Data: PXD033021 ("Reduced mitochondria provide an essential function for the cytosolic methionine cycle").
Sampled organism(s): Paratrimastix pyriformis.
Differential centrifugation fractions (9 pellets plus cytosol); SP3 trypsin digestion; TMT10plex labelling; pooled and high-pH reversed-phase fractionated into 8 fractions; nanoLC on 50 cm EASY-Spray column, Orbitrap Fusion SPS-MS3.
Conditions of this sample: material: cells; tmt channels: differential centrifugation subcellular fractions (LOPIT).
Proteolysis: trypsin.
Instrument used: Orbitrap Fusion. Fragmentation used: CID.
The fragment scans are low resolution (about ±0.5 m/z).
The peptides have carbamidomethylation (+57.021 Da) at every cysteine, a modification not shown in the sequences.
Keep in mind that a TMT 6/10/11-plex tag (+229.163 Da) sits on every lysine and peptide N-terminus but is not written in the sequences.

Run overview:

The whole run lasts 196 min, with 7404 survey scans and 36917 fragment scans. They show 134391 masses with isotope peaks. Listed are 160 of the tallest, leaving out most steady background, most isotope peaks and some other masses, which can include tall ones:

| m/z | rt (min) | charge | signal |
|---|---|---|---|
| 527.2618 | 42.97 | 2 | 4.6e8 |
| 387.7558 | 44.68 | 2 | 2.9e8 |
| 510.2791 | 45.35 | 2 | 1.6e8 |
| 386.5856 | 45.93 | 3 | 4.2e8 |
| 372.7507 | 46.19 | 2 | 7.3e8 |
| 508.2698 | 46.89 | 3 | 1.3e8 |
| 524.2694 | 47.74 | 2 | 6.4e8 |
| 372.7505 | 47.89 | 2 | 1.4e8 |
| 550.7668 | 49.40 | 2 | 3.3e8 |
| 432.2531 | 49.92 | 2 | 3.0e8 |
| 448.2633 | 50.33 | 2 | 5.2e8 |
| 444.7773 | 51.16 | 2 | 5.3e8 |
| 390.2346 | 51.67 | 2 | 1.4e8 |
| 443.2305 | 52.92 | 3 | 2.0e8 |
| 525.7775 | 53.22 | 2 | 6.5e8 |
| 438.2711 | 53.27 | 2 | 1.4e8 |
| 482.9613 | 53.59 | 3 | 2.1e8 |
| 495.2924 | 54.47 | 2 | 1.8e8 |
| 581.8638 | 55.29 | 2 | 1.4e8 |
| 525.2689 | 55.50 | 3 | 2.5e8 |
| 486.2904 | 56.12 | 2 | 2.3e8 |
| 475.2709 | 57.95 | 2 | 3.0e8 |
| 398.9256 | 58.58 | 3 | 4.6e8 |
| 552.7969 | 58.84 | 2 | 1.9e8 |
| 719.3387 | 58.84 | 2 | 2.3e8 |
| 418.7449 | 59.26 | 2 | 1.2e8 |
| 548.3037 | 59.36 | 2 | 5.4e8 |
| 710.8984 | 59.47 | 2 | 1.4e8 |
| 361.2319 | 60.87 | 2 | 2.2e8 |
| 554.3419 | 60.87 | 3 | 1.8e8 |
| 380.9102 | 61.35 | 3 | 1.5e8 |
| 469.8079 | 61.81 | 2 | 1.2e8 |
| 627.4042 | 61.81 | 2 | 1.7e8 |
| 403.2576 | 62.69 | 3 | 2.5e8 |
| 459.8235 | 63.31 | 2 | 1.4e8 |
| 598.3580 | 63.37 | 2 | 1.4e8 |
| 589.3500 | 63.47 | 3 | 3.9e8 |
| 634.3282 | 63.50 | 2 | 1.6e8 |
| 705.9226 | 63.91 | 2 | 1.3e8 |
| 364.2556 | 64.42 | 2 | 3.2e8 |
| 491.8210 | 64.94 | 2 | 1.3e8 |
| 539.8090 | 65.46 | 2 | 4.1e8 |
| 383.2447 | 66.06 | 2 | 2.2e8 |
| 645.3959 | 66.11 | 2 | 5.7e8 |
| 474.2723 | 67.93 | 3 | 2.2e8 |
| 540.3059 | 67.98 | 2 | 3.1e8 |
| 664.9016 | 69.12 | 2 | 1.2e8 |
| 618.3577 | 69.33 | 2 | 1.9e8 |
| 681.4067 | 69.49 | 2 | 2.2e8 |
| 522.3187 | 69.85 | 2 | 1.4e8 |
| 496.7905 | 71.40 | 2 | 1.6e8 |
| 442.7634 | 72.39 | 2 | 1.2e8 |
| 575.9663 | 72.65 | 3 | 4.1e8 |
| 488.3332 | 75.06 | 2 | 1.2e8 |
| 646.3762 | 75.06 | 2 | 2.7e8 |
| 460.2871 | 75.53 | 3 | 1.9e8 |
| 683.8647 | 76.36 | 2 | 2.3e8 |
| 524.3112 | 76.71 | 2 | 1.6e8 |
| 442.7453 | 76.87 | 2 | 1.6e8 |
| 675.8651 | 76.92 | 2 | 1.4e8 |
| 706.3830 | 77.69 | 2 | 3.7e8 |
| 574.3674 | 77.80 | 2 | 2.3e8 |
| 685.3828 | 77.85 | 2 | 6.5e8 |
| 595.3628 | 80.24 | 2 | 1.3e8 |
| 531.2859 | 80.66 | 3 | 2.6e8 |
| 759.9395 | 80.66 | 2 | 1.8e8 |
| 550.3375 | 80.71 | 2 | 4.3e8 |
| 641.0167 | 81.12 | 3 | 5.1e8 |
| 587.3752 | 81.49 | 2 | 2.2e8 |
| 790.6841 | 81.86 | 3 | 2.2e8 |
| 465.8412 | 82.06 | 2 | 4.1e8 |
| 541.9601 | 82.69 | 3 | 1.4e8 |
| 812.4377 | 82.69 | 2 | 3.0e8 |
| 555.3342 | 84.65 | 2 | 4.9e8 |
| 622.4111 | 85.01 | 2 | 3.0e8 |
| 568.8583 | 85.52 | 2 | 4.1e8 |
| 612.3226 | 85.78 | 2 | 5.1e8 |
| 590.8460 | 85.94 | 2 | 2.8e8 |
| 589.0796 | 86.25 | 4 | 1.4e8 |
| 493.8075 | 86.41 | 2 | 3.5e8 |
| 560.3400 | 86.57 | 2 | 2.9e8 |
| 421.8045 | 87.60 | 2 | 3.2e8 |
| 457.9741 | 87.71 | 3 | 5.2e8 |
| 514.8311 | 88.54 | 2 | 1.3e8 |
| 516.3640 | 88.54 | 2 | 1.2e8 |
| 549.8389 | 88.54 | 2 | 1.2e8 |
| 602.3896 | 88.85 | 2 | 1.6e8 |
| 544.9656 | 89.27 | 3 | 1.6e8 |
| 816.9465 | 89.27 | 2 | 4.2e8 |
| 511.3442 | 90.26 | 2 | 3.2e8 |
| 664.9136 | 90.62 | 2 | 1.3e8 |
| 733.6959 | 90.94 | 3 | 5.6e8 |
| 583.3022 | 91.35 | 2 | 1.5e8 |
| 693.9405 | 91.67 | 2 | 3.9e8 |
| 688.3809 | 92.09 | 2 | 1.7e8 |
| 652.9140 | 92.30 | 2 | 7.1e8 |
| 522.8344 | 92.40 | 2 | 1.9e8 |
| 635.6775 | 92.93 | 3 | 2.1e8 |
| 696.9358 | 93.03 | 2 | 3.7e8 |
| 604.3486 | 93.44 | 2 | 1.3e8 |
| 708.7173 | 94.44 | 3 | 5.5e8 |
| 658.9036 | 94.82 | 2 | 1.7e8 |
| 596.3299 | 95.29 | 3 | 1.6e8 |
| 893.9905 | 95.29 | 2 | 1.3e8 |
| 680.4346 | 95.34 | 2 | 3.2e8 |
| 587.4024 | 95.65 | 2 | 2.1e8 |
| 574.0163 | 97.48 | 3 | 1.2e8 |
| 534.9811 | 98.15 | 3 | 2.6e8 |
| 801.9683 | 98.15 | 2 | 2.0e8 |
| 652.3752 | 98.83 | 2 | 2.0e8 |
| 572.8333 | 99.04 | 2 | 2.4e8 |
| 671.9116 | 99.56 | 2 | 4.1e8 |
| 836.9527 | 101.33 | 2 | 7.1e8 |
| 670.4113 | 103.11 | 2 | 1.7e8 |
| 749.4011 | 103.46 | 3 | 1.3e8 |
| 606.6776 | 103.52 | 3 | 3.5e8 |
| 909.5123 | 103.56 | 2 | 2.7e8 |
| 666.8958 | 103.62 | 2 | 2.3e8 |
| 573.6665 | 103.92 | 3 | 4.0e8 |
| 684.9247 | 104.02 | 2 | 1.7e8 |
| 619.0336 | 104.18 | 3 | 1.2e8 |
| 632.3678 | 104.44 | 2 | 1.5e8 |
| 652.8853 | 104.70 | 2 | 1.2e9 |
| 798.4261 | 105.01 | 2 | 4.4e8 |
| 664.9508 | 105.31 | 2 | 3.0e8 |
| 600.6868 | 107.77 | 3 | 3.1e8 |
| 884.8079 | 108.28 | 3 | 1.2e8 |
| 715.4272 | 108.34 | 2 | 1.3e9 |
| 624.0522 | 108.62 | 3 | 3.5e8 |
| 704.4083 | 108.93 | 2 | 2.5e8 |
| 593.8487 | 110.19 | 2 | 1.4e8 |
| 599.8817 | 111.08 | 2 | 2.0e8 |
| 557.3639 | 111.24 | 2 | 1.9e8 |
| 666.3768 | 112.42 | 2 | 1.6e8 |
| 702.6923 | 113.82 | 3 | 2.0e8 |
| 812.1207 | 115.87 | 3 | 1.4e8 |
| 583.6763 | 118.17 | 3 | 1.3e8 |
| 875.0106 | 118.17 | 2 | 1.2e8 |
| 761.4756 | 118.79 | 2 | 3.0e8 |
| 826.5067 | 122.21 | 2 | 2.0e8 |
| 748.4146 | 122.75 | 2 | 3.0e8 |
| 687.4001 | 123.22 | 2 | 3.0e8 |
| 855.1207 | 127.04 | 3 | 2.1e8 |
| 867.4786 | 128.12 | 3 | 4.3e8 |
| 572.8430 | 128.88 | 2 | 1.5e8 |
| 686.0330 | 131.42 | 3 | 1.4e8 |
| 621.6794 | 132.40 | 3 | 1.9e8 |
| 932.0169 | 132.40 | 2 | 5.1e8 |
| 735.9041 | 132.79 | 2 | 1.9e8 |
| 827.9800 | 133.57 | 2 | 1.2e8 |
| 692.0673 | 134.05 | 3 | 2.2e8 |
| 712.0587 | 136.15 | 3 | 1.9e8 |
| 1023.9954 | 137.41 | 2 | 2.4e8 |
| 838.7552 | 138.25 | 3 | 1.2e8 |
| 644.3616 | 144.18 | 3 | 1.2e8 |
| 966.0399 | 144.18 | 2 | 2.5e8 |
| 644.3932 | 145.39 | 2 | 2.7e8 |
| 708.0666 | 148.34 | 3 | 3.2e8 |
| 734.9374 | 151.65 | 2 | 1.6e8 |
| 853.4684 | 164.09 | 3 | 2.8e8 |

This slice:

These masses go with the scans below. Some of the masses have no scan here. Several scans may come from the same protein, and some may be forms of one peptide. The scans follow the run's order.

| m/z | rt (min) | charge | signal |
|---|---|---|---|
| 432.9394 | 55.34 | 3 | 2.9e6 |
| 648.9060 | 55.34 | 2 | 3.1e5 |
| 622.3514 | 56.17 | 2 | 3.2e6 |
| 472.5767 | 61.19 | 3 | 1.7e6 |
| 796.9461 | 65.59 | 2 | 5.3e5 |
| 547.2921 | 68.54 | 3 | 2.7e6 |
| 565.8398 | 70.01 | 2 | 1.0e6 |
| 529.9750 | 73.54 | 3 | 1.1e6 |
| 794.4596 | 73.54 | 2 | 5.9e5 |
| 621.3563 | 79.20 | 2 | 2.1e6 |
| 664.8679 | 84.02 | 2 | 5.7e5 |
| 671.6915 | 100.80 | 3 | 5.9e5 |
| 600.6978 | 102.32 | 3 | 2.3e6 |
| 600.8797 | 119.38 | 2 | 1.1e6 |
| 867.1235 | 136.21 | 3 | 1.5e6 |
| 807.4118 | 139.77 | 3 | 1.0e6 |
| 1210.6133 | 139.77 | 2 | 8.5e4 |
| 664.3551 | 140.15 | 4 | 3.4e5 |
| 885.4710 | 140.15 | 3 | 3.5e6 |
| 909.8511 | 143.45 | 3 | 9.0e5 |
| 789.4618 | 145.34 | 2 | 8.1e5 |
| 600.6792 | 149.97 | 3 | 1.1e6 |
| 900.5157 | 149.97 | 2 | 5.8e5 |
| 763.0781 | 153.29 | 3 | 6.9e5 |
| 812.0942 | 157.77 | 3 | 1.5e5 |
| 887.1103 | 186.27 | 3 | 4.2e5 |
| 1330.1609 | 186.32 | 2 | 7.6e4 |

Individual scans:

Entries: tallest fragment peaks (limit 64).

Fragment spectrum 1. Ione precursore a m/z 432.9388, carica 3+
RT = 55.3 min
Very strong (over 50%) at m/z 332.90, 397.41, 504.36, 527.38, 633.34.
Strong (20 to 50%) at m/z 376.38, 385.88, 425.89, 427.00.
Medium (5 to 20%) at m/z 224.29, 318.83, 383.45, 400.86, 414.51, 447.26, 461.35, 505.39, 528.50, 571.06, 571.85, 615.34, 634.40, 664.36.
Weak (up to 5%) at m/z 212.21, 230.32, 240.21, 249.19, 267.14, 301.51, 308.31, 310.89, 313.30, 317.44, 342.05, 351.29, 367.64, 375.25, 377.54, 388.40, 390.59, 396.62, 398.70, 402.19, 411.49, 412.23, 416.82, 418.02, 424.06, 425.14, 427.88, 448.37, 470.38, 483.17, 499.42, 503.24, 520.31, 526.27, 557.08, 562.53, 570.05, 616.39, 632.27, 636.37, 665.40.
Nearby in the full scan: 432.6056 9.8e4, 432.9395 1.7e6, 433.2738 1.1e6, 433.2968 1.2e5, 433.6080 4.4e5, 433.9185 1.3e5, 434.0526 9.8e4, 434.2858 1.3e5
Leading candidate: ALLHEGAK, 99%
Peaks accounted for:
332.90  b4(2+)
376.38  y1
377.54  y1 iso1
385.88  y5(2+)
397.41  b5(2+)
425.89  b6(2+)
427.00  p-H2O(3+)
447.26  y2
448.37  y2 iso1
461.35  b7(2+)
504.36  y3
505.39  y3 iso1
527.38  b3
528.50  b3 iso1
633.34  y4
634.40  y4 iso1
664.36  b4
665.40  b4 iso1

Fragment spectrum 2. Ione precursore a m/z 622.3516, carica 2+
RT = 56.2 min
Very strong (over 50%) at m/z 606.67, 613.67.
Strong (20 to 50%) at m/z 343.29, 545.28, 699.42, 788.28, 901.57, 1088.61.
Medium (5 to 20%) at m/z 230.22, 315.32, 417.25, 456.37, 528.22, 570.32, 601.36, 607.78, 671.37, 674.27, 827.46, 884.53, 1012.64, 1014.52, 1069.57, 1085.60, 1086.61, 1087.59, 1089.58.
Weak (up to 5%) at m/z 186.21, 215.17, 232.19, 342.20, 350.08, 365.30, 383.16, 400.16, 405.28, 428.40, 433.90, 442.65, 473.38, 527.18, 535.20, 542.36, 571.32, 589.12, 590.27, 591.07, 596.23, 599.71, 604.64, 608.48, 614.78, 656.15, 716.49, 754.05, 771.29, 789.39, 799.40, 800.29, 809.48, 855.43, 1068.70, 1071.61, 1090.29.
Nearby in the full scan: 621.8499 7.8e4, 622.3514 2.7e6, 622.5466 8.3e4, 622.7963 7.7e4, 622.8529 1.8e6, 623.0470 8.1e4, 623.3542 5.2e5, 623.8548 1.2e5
Leading candidate: LLNEQGQGR, 99%
Peaks accounted for:
315.32  a1
343.29  b1
400.16  y4-NH3
417.25  y4
456.37  b2
527.18  y5-H2O
528.22  y5-NH3
545.28  y5
570.32  b3
571.32  b3 iso1
613.67  p-H2O(2+)
671.37  a4
674.27  y6
699.42  b4
771.29  y7-NH3
788.28  y7
789.39  y7 iso1
809.48  b5-H2O
827.46  b5
884.53  b6
901.57  y8
1012.64  b7
1069.57  b8

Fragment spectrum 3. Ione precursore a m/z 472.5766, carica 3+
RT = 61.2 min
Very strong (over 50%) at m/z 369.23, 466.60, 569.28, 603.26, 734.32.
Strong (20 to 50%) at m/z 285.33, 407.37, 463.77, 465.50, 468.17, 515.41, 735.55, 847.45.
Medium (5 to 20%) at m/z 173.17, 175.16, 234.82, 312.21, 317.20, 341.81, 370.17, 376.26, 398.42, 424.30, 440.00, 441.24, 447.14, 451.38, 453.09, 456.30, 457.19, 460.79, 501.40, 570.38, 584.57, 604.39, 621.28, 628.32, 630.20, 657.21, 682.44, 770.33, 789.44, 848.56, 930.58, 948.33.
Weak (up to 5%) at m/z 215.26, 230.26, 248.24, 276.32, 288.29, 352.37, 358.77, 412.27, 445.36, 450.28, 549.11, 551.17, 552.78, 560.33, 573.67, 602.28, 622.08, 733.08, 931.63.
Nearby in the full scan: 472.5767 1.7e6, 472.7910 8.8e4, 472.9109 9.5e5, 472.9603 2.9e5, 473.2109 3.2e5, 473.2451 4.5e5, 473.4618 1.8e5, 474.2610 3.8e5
Leading candidate: EEDMLTVGHR, 99%
Peaks accounted for:
175.16  y1
234.82  y4(2+)
285.33  y5(2+)
312.21  y2
341.81  y6(2+)
369.23  y3
370.17  y3 iso1
398.42  y7-H2O(2+)
407.37  y7(2+)
424.30  b5(2+)
450.28  y4-H2O
466.60  p-H2O(3+)
468.17  y4
515.41  b7-H2O(2+)
552.78  b8(2+)
569.28  y5
570.38  y5 iso1
603.26  b3
604.39  b3 iso1
621.28  b9(2+)
682.44  y6
734.32  b4
847.45  b5
848.56  b5 iso1

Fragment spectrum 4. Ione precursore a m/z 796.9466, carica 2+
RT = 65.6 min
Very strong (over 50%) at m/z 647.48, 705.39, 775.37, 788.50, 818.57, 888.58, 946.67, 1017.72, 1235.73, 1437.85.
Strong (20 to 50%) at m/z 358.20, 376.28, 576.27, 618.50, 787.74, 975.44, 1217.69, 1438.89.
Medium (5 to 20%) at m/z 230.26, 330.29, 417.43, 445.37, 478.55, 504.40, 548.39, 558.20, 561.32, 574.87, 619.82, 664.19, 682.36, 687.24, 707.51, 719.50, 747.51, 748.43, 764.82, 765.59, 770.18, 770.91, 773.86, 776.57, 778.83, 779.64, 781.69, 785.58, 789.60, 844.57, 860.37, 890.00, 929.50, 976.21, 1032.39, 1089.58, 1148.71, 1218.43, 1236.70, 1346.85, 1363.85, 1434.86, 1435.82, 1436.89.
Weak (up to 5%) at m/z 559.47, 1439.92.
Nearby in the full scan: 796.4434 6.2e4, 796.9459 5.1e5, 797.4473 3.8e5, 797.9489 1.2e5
Leading candidate: QSMAQLSGGQK, 99%
Peaks accounted for:
330.29  a1
358.20  b1
376.28  y1
417.43  a2
445.37  b2
504.40  y2
548.39  a3
558.20  b3-H2O
559.47  b3-NH3
561.32  y3
574.87  y9(2+)
576.27  b3
618.50  y4
647.48  b4
705.39  y5
747.51  a5
775.37  b5
787.74  p-H2O(2+)
818.57  y6
888.58  b6
929.50  y7-NH3
946.67  y7
975.44  b7
1017.72  y8
1032.39  b8
1089.58  b9
1148.71  y9
1217.69  b10
1235.73  y10
1236.70  y10 iso1

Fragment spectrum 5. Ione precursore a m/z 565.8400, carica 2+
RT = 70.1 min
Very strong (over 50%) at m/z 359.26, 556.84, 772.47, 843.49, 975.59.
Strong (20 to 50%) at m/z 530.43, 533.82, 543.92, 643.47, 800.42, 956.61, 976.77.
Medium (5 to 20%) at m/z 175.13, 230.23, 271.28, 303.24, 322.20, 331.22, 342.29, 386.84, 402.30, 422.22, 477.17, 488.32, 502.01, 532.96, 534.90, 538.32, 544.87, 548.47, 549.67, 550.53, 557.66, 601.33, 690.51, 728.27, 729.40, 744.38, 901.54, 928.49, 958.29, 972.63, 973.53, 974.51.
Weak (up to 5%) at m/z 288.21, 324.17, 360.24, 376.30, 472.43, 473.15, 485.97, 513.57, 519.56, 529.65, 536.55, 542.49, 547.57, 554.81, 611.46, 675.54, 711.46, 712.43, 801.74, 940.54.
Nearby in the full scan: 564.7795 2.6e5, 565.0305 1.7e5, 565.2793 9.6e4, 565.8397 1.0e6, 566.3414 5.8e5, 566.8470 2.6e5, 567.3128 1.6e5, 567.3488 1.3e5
Leading candidate: TAQLEALR, 99%
Peaks accounted for:
175.13  y1
271.28  y2-NH3
288.21  y2
303.24  a1
331.22  b1
342.29  y3-NH3
359.26  y3
360.24  y3 iso1
402.30  b2
488.32  y4
530.43  b3
556.84  p-H2O(2+)
601.33  y5
643.47  b4
711.46  y6-H2O
729.40  y6
772.47  b5
800.42  y7
843.49  b6
956.61  b7

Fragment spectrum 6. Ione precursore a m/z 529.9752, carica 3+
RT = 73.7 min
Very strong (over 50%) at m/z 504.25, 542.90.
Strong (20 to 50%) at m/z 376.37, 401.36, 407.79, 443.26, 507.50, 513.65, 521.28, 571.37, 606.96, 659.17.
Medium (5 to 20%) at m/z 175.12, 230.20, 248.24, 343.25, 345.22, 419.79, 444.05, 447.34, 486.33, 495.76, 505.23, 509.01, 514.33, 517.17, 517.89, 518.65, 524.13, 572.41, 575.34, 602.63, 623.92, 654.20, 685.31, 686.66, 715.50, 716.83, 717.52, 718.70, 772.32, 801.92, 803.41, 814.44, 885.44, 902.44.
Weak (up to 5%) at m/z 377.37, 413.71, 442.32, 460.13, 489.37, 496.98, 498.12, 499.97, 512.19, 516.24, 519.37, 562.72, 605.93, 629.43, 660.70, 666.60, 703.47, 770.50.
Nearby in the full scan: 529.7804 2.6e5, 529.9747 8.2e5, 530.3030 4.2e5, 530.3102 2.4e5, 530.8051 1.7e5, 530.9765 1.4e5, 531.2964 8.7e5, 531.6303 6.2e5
Leading candidate: EAAALEAQAGAK, 99%
Peaks accounted for:
376.37  y1
377.37  y1 iso1
407.79  b6(2+)
443.26  b7(2+) or y7-H2O(2+)
447.34  y2
486.33  y3-H2O
504.25  y3
505.23  y3 iso1
507.50  b8(2+)
509.01  y8(2+)
524.13  p-H2O(3+)
542.90  b9(2+)
571.37  b10(2+)
575.34  y4
606.96  b11(2+)
685.31  b5
703.47  y5
814.44  b6
885.44  b7

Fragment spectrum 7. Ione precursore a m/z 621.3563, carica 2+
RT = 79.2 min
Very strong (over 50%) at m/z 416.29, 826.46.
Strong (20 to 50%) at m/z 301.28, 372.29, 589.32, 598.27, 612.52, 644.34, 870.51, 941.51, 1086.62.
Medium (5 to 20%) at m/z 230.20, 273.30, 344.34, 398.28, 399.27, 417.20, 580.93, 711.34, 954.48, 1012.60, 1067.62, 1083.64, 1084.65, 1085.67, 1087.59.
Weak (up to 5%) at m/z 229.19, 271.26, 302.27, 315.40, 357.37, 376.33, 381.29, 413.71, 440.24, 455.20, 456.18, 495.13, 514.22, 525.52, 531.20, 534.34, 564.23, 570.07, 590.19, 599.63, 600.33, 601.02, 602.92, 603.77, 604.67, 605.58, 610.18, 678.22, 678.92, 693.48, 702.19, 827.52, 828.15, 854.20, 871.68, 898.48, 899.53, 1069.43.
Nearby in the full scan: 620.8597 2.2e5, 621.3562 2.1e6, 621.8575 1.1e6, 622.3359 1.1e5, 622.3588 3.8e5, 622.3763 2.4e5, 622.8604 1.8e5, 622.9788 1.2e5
Leading candidate: AAPELDQLR, 99%
Peaks accounted for:
271.26  y2-NH3
273.30  a1
301.28  b1
344.34  a2
372.29  b2
398.28  y3-H2O
416.29  y3
417.20  y3 iso1
514.22  y4-NH3
531.20  y4
598.27  b4
612.52  p-H2O(2+)
644.34  y5
693.48  b5-H2O
711.34  b5
826.46  b6
827.52  b6 iso1
870.51  y7
871.68  y7 iso1
941.51  y8
954.48  b7
1067.62  b8

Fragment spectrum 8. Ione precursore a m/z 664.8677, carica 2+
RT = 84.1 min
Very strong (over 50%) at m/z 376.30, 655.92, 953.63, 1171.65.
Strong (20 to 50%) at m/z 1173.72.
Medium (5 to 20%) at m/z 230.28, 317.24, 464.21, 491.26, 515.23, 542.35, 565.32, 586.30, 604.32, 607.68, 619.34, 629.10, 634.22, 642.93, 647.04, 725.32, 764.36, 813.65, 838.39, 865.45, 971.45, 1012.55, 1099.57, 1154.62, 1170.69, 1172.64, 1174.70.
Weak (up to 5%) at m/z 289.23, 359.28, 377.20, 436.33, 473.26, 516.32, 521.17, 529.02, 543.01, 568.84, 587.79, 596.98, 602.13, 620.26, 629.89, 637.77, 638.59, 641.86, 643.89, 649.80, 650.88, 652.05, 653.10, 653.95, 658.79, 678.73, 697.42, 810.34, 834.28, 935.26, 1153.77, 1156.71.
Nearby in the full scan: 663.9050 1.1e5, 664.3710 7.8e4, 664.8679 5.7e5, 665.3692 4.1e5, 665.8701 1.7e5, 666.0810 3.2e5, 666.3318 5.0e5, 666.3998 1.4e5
Leading candidate: SFTCLDK, 99%
Peaks accounted for:
289.23  a1
317.24  b1
359.28  y1-NH3
376.30  y1
377.20  y1 iso1
436.33  a2
464.21  b2
473.26  y2-H2O
491.26  y2
565.32  b3
586.30  y3-H2O
604.32  y3
655.92  p-H2O(2+)
725.32  b4
764.36  y4
838.39  b5
865.45  y5
953.63  b6
1012.55  y6

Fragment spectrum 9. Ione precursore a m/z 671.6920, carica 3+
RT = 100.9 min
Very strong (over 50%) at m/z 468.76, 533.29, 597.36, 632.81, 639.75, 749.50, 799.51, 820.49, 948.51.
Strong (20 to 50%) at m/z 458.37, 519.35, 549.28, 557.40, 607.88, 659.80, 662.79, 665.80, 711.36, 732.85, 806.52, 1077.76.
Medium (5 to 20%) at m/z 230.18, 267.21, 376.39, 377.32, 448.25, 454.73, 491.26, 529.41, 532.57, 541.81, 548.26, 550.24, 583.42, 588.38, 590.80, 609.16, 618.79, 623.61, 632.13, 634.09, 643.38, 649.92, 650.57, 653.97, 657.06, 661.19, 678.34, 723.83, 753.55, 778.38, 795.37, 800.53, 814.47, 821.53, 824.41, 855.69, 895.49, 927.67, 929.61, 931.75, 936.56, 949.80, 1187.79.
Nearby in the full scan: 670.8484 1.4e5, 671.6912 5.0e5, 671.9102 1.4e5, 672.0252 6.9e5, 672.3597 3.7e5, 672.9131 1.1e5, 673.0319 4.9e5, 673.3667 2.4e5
Leading candidate: IDVIEHEQAAEFVQR, 99%
Peaks accounted for:
458.37  b2
468.76  b6(2+)
519.35  y13(3+)
529.41  a3
533.29  b7(2+)
549.28  y4
550.24  y4 iso1
557.40  b3
588.38  b8-H2O(2+)
597.36  b8(2+)
607.88  y10(2+)
632.81  b9(2+)
665.80  p-H2O(3+)
678.34  y5
732.85  b11(2+)
749.50  y6
778.38  y13(2+)
799.51  b5
800.53  b5 iso1
806.52  b12(2+)
820.49  y7
821.53  y7 iso1
936.56  b6
948.51  y8
1077.76  y9

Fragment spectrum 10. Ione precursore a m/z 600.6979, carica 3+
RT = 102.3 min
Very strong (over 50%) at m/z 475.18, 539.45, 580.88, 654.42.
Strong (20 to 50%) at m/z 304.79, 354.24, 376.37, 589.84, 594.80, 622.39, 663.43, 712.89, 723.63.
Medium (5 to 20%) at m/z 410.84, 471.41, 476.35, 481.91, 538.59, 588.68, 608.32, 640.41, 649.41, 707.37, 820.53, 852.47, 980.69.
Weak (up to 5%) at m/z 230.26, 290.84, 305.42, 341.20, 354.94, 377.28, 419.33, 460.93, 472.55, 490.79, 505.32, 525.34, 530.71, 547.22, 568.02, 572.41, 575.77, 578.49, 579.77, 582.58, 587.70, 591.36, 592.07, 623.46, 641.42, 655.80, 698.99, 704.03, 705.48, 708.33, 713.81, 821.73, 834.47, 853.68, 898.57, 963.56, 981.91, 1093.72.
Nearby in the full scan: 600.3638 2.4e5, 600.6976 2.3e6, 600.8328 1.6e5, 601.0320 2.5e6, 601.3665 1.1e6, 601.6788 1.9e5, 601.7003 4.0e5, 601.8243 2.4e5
Leading candidate: AGLHVLQETFVK, 99%
Peaks accounted for:
304.79  b4(2+)
354.24  b5(2+)
376.37  y1
377.28  y1 iso1
410.84  b6(2+)
471.41  b3
475.18  y2 or b7(2+)
490.79  y6(2+)
539.45  b8(2+)
547.22  y7(2+)
580.88  b9-H2O(2+)
589.84  b9(2+)
594.80  p-H2O(3+)
608.32  b4
622.39  y3
623.46  y3 iso1
654.42  b10-H2O(2+)
663.43  b10(2+)
707.37  b5
708.33  b5 iso1
712.89  b11(2+) or y10-H2O(2+)
723.63  y4
820.53  b6
834.47  y5-H2O
852.47  y5
980.69  y6
1093.72  y7

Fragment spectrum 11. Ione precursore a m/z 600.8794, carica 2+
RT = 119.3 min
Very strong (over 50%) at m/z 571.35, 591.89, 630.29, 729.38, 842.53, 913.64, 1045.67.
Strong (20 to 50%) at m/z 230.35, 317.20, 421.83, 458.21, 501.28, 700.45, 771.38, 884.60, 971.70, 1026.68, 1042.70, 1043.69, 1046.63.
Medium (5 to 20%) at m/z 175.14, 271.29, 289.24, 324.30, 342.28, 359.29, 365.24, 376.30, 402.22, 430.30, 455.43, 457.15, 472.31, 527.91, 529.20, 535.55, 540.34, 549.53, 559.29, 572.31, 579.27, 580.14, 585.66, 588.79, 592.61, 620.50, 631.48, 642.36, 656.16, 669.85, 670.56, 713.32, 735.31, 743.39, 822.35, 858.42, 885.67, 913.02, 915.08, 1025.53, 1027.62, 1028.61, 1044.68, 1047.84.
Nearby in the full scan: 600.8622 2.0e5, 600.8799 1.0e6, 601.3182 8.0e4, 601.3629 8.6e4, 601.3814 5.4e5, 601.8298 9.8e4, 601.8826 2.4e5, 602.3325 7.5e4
Leading candidate: SLAEVLALR, 99%
Peaks accounted for:
175.14  y1
289.24  a1
317.20  b1
359.29  y3
402.22  a2
430.30  b2
455.43  y4-NH3
472.31  y4
501.28  b3
571.35  y5
572.31  y5 iso1
591.89  p-H2O(2+)
630.29  b4
631.48  b4 iso1
700.45  y6
729.38  b5
771.38  y7
842.53  b6
884.60  y8
913.64  b7
1026.68  b8
1027.62  b8 iso1

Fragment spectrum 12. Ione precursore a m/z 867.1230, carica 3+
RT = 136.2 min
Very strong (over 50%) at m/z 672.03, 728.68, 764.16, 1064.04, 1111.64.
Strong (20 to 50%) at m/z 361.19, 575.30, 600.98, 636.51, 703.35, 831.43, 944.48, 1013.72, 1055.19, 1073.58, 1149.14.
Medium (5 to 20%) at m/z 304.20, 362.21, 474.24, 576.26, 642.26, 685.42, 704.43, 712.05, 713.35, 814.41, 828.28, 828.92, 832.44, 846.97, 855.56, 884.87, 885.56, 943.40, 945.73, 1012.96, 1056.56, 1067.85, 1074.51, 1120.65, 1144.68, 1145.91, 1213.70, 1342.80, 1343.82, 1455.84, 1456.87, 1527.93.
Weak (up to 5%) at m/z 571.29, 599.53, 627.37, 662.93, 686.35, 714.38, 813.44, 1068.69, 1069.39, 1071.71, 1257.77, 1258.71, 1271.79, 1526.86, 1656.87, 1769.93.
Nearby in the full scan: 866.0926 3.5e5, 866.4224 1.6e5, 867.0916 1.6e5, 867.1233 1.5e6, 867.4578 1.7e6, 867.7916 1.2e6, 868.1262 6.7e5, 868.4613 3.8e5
Leading candidate: AAQAAATEQEAALAELQQTLGER, 99%
Peaks accounted for:
304.20  y2
361.19  y3
362.21  y3 iso1
474.24  y4
571.29  b4
575.30  y5
576.26  y5 iso1
600.98  b10(2+)
627.37  b11-H2O(2+)
636.51  b11(2+)
642.26  b5
662.93  b12-H2O(2+)
672.03  b12(2+)
703.35  y6
704.43  y6 iso1
713.35  b6
714.38  b6 iso1
728.68  b13(2+)
764.16  b14(2+)
813.44  y7-H2O
814.41  b7
828.28  b15(2+)
831.43  y7
832.44  y7 iso1
884.87  b16(2+) or y16-NH3(2+)
943.40  b8
944.48  y8
1012.96  b18(2+)
1056.56  y9-NH3
1064.04  b19(2+)
1071.71  b9
1073.58  y9
1074.51  y9 iso1
1144.68  y10
1257.77  y11
1271.79  b11
1342.80  b12
1455.84  b13
1526.86  b14
1656.87  y15

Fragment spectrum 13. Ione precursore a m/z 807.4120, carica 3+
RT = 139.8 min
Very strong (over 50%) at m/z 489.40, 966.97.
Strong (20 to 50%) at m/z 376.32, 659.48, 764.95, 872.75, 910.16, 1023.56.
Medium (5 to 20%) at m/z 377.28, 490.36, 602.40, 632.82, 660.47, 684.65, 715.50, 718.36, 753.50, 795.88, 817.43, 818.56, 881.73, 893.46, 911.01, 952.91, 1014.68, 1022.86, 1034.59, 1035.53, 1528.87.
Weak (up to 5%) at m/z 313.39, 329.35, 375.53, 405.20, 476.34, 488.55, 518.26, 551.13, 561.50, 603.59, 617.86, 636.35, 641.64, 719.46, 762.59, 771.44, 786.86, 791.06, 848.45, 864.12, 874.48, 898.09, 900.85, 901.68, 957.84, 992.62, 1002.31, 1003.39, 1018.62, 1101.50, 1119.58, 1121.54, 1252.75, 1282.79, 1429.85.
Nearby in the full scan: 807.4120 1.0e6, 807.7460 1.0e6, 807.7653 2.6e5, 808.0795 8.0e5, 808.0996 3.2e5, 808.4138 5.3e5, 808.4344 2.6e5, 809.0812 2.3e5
Leading candidate: VFQNVGCSMDCSFGILK, 99%
Peaks accounted for:
329.35  b1
376.32  y1
377.28  y1 iso1
476.34  b2
489.40  y2
490.36  y2 iso1
561.50  b8(2+)
602.40  y3
617.86  b9-H2O(2+)
659.48  y4
660.47  y4 iso1
718.36  b4
719.46  b4 iso1
817.43  b5
818.56  b5 iso1
872.75  b13-H2O(2+) or b13-NH3(2+)
874.48  b6
893.46  y6
910.16  b14(2+)
1034.59  b7
1121.54  b8

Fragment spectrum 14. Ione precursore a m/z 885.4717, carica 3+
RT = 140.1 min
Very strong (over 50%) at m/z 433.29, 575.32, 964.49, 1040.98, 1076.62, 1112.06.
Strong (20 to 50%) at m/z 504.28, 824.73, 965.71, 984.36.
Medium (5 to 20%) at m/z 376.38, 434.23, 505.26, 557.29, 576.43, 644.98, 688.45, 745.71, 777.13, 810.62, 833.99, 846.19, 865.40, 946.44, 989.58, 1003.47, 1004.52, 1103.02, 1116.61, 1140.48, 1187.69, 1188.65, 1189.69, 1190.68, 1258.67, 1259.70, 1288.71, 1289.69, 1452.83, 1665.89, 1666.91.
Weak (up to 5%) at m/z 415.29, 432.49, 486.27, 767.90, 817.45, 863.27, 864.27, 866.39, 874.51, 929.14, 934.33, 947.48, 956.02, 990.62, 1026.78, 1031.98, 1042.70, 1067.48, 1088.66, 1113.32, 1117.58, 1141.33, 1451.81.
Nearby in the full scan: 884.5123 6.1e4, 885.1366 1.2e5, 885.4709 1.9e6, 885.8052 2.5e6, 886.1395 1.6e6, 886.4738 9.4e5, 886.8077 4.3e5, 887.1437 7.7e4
Leading candidate: VDYEEVPGAVYTIDEGIAAGK, 99%
Peaks accounted for:
376.38  y1
415.29  y2-H2O
433.29  y2
434.23  y2 iso1
504.28  y3
505.26  y3 iso1
557.29  y4-H2O
575.32  y4
576.43  y4 iso1
644.98  b10(2+)
688.45  y5
745.71  y6
767.90  b12-H2O(2+)
777.13  b12(2+)
824.73  b13-H2O(2+)
846.19  y15(2+)
865.40  b5
866.39  b5 iso1
874.51  y7
946.44  b6-H2O or b15-H2O(2+)
964.49  b6
984.36  b16(2+)
989.58  y8
990.62  y8 iso1
1040.98  b17(2+)
1140.48  b20(2+)
1288.71  b10
1289.69  b10 iso1
1451.81  b11
1665.89  b13

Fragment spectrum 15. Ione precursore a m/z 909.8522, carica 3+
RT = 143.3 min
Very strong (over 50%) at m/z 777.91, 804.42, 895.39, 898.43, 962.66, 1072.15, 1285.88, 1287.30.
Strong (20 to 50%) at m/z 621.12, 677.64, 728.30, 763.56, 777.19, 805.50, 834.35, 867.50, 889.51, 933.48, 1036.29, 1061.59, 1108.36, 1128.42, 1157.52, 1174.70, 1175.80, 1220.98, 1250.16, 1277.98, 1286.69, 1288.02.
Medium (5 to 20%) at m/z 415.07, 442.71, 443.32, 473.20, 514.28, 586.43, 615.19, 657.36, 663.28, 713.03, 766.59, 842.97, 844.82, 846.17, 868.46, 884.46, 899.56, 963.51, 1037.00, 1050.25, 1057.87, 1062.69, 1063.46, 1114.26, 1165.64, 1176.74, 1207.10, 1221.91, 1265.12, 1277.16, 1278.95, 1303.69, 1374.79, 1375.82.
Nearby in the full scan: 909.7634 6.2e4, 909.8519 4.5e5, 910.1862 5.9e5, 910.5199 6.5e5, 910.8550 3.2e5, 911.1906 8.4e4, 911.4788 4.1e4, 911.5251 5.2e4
Leading candidate: GQVTIRPGTTIAELQEFALGQLR, 99%
Peaks accounted for:
415.07  b2
442.71  b6(2+)
473.20  y4
514.28  b3
586.43  y5
615.19  b4
621.12  b10(2+)
657.36  y6
677.64  b11(2+)
713.03  b12(2+)
728.30  b5
777.91  b13(2+)
804.42  y7
805.50  y7 iso1
834.35  b14(2+)
867.50  b6-NH3
868.46  b6-NH3 iso1
884.46  b6
898.43  b15(2+)
933.48  y8
962.66  b16(2+)
1036.29  b17(2+)
1061.59  y9
1062.69  y9 iso1
1128.42  b19(2+)
1157.52  y21(2+)
1174.70  y10
1220.98  b21(2+) or y22(2+)
1277.16  b22(2+)
1303.69  y11
1374.79  y12
1375.82  y12 iso1

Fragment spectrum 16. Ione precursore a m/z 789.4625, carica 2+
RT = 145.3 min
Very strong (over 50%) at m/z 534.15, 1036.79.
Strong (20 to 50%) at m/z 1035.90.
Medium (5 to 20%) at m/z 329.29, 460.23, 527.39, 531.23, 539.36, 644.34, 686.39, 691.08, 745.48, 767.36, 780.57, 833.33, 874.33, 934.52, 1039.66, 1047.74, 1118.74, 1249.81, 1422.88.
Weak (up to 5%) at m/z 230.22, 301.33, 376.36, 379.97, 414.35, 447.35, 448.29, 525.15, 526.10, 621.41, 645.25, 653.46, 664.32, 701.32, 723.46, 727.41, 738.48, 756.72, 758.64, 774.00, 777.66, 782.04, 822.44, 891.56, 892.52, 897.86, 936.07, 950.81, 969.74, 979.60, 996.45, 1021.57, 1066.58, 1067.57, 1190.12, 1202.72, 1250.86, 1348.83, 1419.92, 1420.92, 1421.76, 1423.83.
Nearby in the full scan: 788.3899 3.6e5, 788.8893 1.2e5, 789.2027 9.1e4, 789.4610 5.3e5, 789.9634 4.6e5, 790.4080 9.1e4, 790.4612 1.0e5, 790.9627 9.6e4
Leading candidate: VMALTFFYK, 99%
Peaks accounted for:
301.33  a1
329.29  b1
376.36  y1
460.23  b2
531.23  b3
539.36  y2
644.34  b4
645.25  b4 iso1
686.39  y3
727.41  b5-H2O
745.48  b5
780.57  p-H2O(2+)
833.33  y4
892.52  b6
934.52  y5
1021.57  b7-H2O
1039.66  b7
1047.74  y6
1118.74  y7
1202.72  b8
1249.81  y8
1250.86  y8 iso1

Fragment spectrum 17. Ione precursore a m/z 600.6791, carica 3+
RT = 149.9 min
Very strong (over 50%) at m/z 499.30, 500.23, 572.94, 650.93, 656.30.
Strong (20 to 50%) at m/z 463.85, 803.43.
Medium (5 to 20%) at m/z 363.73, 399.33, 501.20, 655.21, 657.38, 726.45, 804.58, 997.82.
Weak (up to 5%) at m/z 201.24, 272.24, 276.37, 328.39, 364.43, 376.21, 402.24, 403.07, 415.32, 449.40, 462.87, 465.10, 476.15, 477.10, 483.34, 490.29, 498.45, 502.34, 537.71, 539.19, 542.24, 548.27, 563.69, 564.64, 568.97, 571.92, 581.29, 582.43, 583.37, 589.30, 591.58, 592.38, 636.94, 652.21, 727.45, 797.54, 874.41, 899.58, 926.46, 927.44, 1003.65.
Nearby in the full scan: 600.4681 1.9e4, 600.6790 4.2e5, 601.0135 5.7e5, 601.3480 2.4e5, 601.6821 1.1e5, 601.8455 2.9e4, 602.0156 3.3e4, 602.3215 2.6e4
Leading candidate: IAQIAAEAFGVPLDR, 99%
Peaks accounted for:
363.73  b5(2+)
399.33  b6(2+)
463.85  b7(2+)
490.29  b8-H2O(2+)
499.30  b8(2+)
500.23  y4
501.20  y4 iso1
542.24  b3
572.94  b9(2+)
581.29  y5-H2O
650.93  b11(2+)
656.30  y6
657.38  y6 iso1
726.45  b5
727.45  b5 iso1
797.54  b6
803.43  y7
874.41  y8
926.46  b7
927.44  b7 iso1

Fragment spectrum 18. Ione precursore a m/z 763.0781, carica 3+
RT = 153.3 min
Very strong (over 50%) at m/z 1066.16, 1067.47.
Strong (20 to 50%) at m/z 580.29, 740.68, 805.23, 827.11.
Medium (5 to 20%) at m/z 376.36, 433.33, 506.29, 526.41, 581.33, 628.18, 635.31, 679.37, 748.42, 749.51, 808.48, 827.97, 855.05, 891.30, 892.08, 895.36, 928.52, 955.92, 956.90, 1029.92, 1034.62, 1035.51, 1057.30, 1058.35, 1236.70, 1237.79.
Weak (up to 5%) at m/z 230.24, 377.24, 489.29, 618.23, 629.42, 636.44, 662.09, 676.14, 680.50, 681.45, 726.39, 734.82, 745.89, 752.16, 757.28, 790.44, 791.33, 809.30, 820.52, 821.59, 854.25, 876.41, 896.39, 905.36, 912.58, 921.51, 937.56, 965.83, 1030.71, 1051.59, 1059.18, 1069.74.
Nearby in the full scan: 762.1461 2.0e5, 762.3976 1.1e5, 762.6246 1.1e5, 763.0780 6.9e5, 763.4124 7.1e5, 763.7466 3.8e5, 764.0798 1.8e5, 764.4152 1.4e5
Leading candidate: FEELFRPAMEEVFGK, 99%
Peaks accounted for:
376.36  y1
433.33  y2
506.29  b2
526.41  b6(2+) or y7-NH3(2+)
580.29  y3
581.33  y3 iso1
635.31  b3
636.44  b3 iso1
679.37  y4
680.50  y4 iso1
740.68  b10(2+)
748.42  b4
749.51  b4 iso1
790.44  y5-H2O
805.23  b11(2+)
808.48  y5
809.30  y5 iso1
827.11  y12(2+)
937.56  y6
956.90  b14(2+)
1034.62  b6-NH3
1035.51  b6-NH3 iso1
1051.59  b6
1236.70  y9
1237.79  y9 iso1

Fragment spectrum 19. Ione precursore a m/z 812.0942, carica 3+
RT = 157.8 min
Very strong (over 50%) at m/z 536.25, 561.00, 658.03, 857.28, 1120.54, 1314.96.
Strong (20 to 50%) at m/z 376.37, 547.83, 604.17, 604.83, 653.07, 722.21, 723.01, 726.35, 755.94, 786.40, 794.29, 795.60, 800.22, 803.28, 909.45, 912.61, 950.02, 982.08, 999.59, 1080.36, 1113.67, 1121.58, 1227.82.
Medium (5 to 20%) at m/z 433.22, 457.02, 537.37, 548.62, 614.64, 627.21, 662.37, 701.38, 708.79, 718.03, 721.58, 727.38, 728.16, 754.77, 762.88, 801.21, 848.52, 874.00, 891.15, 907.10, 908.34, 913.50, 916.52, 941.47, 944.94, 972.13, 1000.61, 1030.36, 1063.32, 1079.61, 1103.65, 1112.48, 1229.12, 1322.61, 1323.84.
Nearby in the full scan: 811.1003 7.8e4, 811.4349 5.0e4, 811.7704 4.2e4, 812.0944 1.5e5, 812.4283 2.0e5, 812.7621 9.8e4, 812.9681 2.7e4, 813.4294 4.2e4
Leading candidate: GIVQVWSIDSPDWWCK, 99%
Peaks accounted for:
376.37  y1
536.25  y2
537.37  y2 iso1
547.83  b8-H2O(2+)
561.00  y6(2+)
614.64  b9(2+)
658.03  b10(2+)
722.21  y3
726.35  b5
727.38  b5 iso1
857.28  b13(2+)
908.34  y4
912.61  b6
913.50  b6 iso1
950.02  b14(2+)
999.59  b7
1000.61  b7 iso1
1030.36  b15(2+)
1120.54  y6
1121.58  y6 iso1
1227.82  b9
1314.96  b10
1322.61  y8

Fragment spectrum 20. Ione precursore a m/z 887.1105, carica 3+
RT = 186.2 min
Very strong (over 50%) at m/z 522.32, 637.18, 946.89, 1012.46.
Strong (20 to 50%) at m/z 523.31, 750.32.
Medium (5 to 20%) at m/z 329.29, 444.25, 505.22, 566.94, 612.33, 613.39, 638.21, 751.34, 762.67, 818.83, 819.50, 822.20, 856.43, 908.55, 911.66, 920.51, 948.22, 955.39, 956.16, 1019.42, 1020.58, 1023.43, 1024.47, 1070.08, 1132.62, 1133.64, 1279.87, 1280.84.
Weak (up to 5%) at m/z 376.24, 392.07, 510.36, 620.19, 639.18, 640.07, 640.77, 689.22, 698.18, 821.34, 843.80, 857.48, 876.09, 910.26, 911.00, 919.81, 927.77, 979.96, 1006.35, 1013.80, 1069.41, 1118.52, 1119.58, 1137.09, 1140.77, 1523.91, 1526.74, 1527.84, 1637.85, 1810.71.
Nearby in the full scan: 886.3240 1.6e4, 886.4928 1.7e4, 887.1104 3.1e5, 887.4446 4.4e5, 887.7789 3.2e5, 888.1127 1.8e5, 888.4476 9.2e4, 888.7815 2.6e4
Leading candidate: VDPAPFYLFDEIDSALDPSYR, 99%
Peaks accounted for:
329.29  b1
444.25  b2
505.22  y4-NH3
522.32  y4
566.94  b8(2+)
612.33  b4
613.39  b4 iso1
620.19  y5-NH3
637.18  y5
638.21  y5 iso1
750.32  y6
751.34  y6 iso1
762.67  b11(2+)
818.83  b12(2+)
821.34  y7
856.43  b6
857.48  b6 iso1
908.55  y8
911.00  b14-H2O(2+)
946.89  b15-H2O(2+)
955.39  b15(2+)
1006.35  y9-NH3
1012.46  b16(2+)
1019.42  b7
1023.43  y9
1069.41  b17(2+)
1132.62  b8

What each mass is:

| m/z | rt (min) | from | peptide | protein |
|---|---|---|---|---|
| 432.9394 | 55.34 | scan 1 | ALLHEGAK | Structural maintenance of chromosomes protein (A0ABQ8UV10) |
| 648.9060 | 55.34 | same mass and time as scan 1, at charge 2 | ALLHEGAK | Structural maintenance of chromosomes protein (A0ABQ8UV10) |
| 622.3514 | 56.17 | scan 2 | LLNEQGQGR | Structural maintenance of chromosomes protein (A0ABQ8UV10) |
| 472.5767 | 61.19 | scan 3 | EEDMLTVGHR | Xanthine dehydrogenase (A0ABQ8USU5) |
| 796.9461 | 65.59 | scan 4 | QSMAQLSGGQK | Structural maintenance of chromosomes protein (A0ABQ8UV10) |
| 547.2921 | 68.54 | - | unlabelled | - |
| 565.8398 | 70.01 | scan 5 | TAQLEALR | Structural maintenance of chromosomes protein (A0ABQ8UV10) |
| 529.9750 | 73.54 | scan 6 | EAAALEAQAGAK | Structural maintenance of chromosomes protein (A0ABQ8UV10) |
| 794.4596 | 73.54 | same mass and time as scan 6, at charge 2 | EAAALEAQAGAK | Structural maintenance of chromosomes protein (A0ABQ8UV10) |
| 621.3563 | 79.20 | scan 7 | AAPELDQLR | Structural maintenance of chromosomes protein (A0ABQ8UV10) |
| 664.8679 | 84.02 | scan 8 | SFTCLDK | WD-repeat protein (A0ABQ8UGU7) |
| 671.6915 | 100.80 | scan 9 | IDVIEHEQAAEFVQR | Structural maintenance of chromosomes protein (A0ABQ8UV10) |
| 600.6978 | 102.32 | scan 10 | AGLHVLQETFVK | Xanthine dehydrogenase (A0ABQ8USU5) |
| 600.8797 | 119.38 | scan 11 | SLAEVLALR | Xanthine dehydrogenase (A0ABQ8USU5) |
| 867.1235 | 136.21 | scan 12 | AAQAAATEQEAALAELQQTLGER | Structural maintenance of chromosomes protein (A0ABQ8UV10) |
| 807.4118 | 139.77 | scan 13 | VFQNVGCSMDCSFGILK | Xanthine dehydrogenase (A0ABQ8USU5) |
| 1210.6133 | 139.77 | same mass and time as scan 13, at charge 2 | VFQNVGCSMDCSFGILK | Xanthine dehydrogenase (A0ABQ8USU5) |
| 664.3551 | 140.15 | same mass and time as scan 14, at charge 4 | VDYEEVPGAVYTIDEGIAAGK | Xanthine dehydrogenase (A0ABQ8USU5) |
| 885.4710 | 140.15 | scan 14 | VDYEEVPGAVYTIDEGIAAGK | Xanthine dehydrogenase (A0ABQ8USU5) |
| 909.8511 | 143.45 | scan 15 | GQVTIRPGTTIAELQEFALGQLR | Xanthine dehydrogenase (A0ABQ8USU5) |
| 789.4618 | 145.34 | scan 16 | VMALTFFYK | Xanthine dehydrogenase (A0ABQ8USU5) |
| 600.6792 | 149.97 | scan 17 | IAQIAAEAFGVPLDR | Xanthine dehydrogenase (A0ABQ8USU5) |
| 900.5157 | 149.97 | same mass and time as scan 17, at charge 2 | IAQIAAEAFGVPLDR | Xanthine dehydrogenase (A0ABQ8USU5) |
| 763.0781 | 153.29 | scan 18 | FEELFRPAMEEVFGK | Structural maintenance of chromosomes protein (A0ABQ8UV10) |
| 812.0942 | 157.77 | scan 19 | GIVQVWSIDSPDWWCK | WD-repeat protein (A0ABQ8UGU7) |
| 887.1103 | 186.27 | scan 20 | VDPAPFYLFDEIDSALDPSYR | Structural maintenance of chromosomes protein (A0ABQ8UV10) |
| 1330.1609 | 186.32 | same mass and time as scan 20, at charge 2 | VDPAPFYLFDEIDSALDPSYR | Structural maintenance of chromosomes protein (A0ABQ8UV10) |

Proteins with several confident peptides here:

- Scans 1, 2, 4, 5, 6, 7, 9, 12, 18 and 20: 10 peptides of Structural maintenance of chromosomes protein (PAPYR_1950, A0ABQ8UV10). These scans cover residues 81-88, 431-442, 455-477, 484-492, 600-608, 641-655, 881-888, 1261-1271, 1273-1293 and 1337-1351 of its 1380 residues.
- Scans 3, 10, 11, 13, 14, 15, 16 and 17: 8 peptides of Xanthine dehydrogenase (PAPYR_3035, A0ABQ8USU5). These scans cover residues 96-107, 225-233, 280-302, 516-524, 690-710, 833-842, 866-882 and 1049-1063 of its 1432 residues.
- Scans 8 and 19: 2 peptides of WD-repeat protein (PAPYR_6854, A0ABQ8UGU7). These scans cover residues 41-47 and 68-83 of its 512 residues.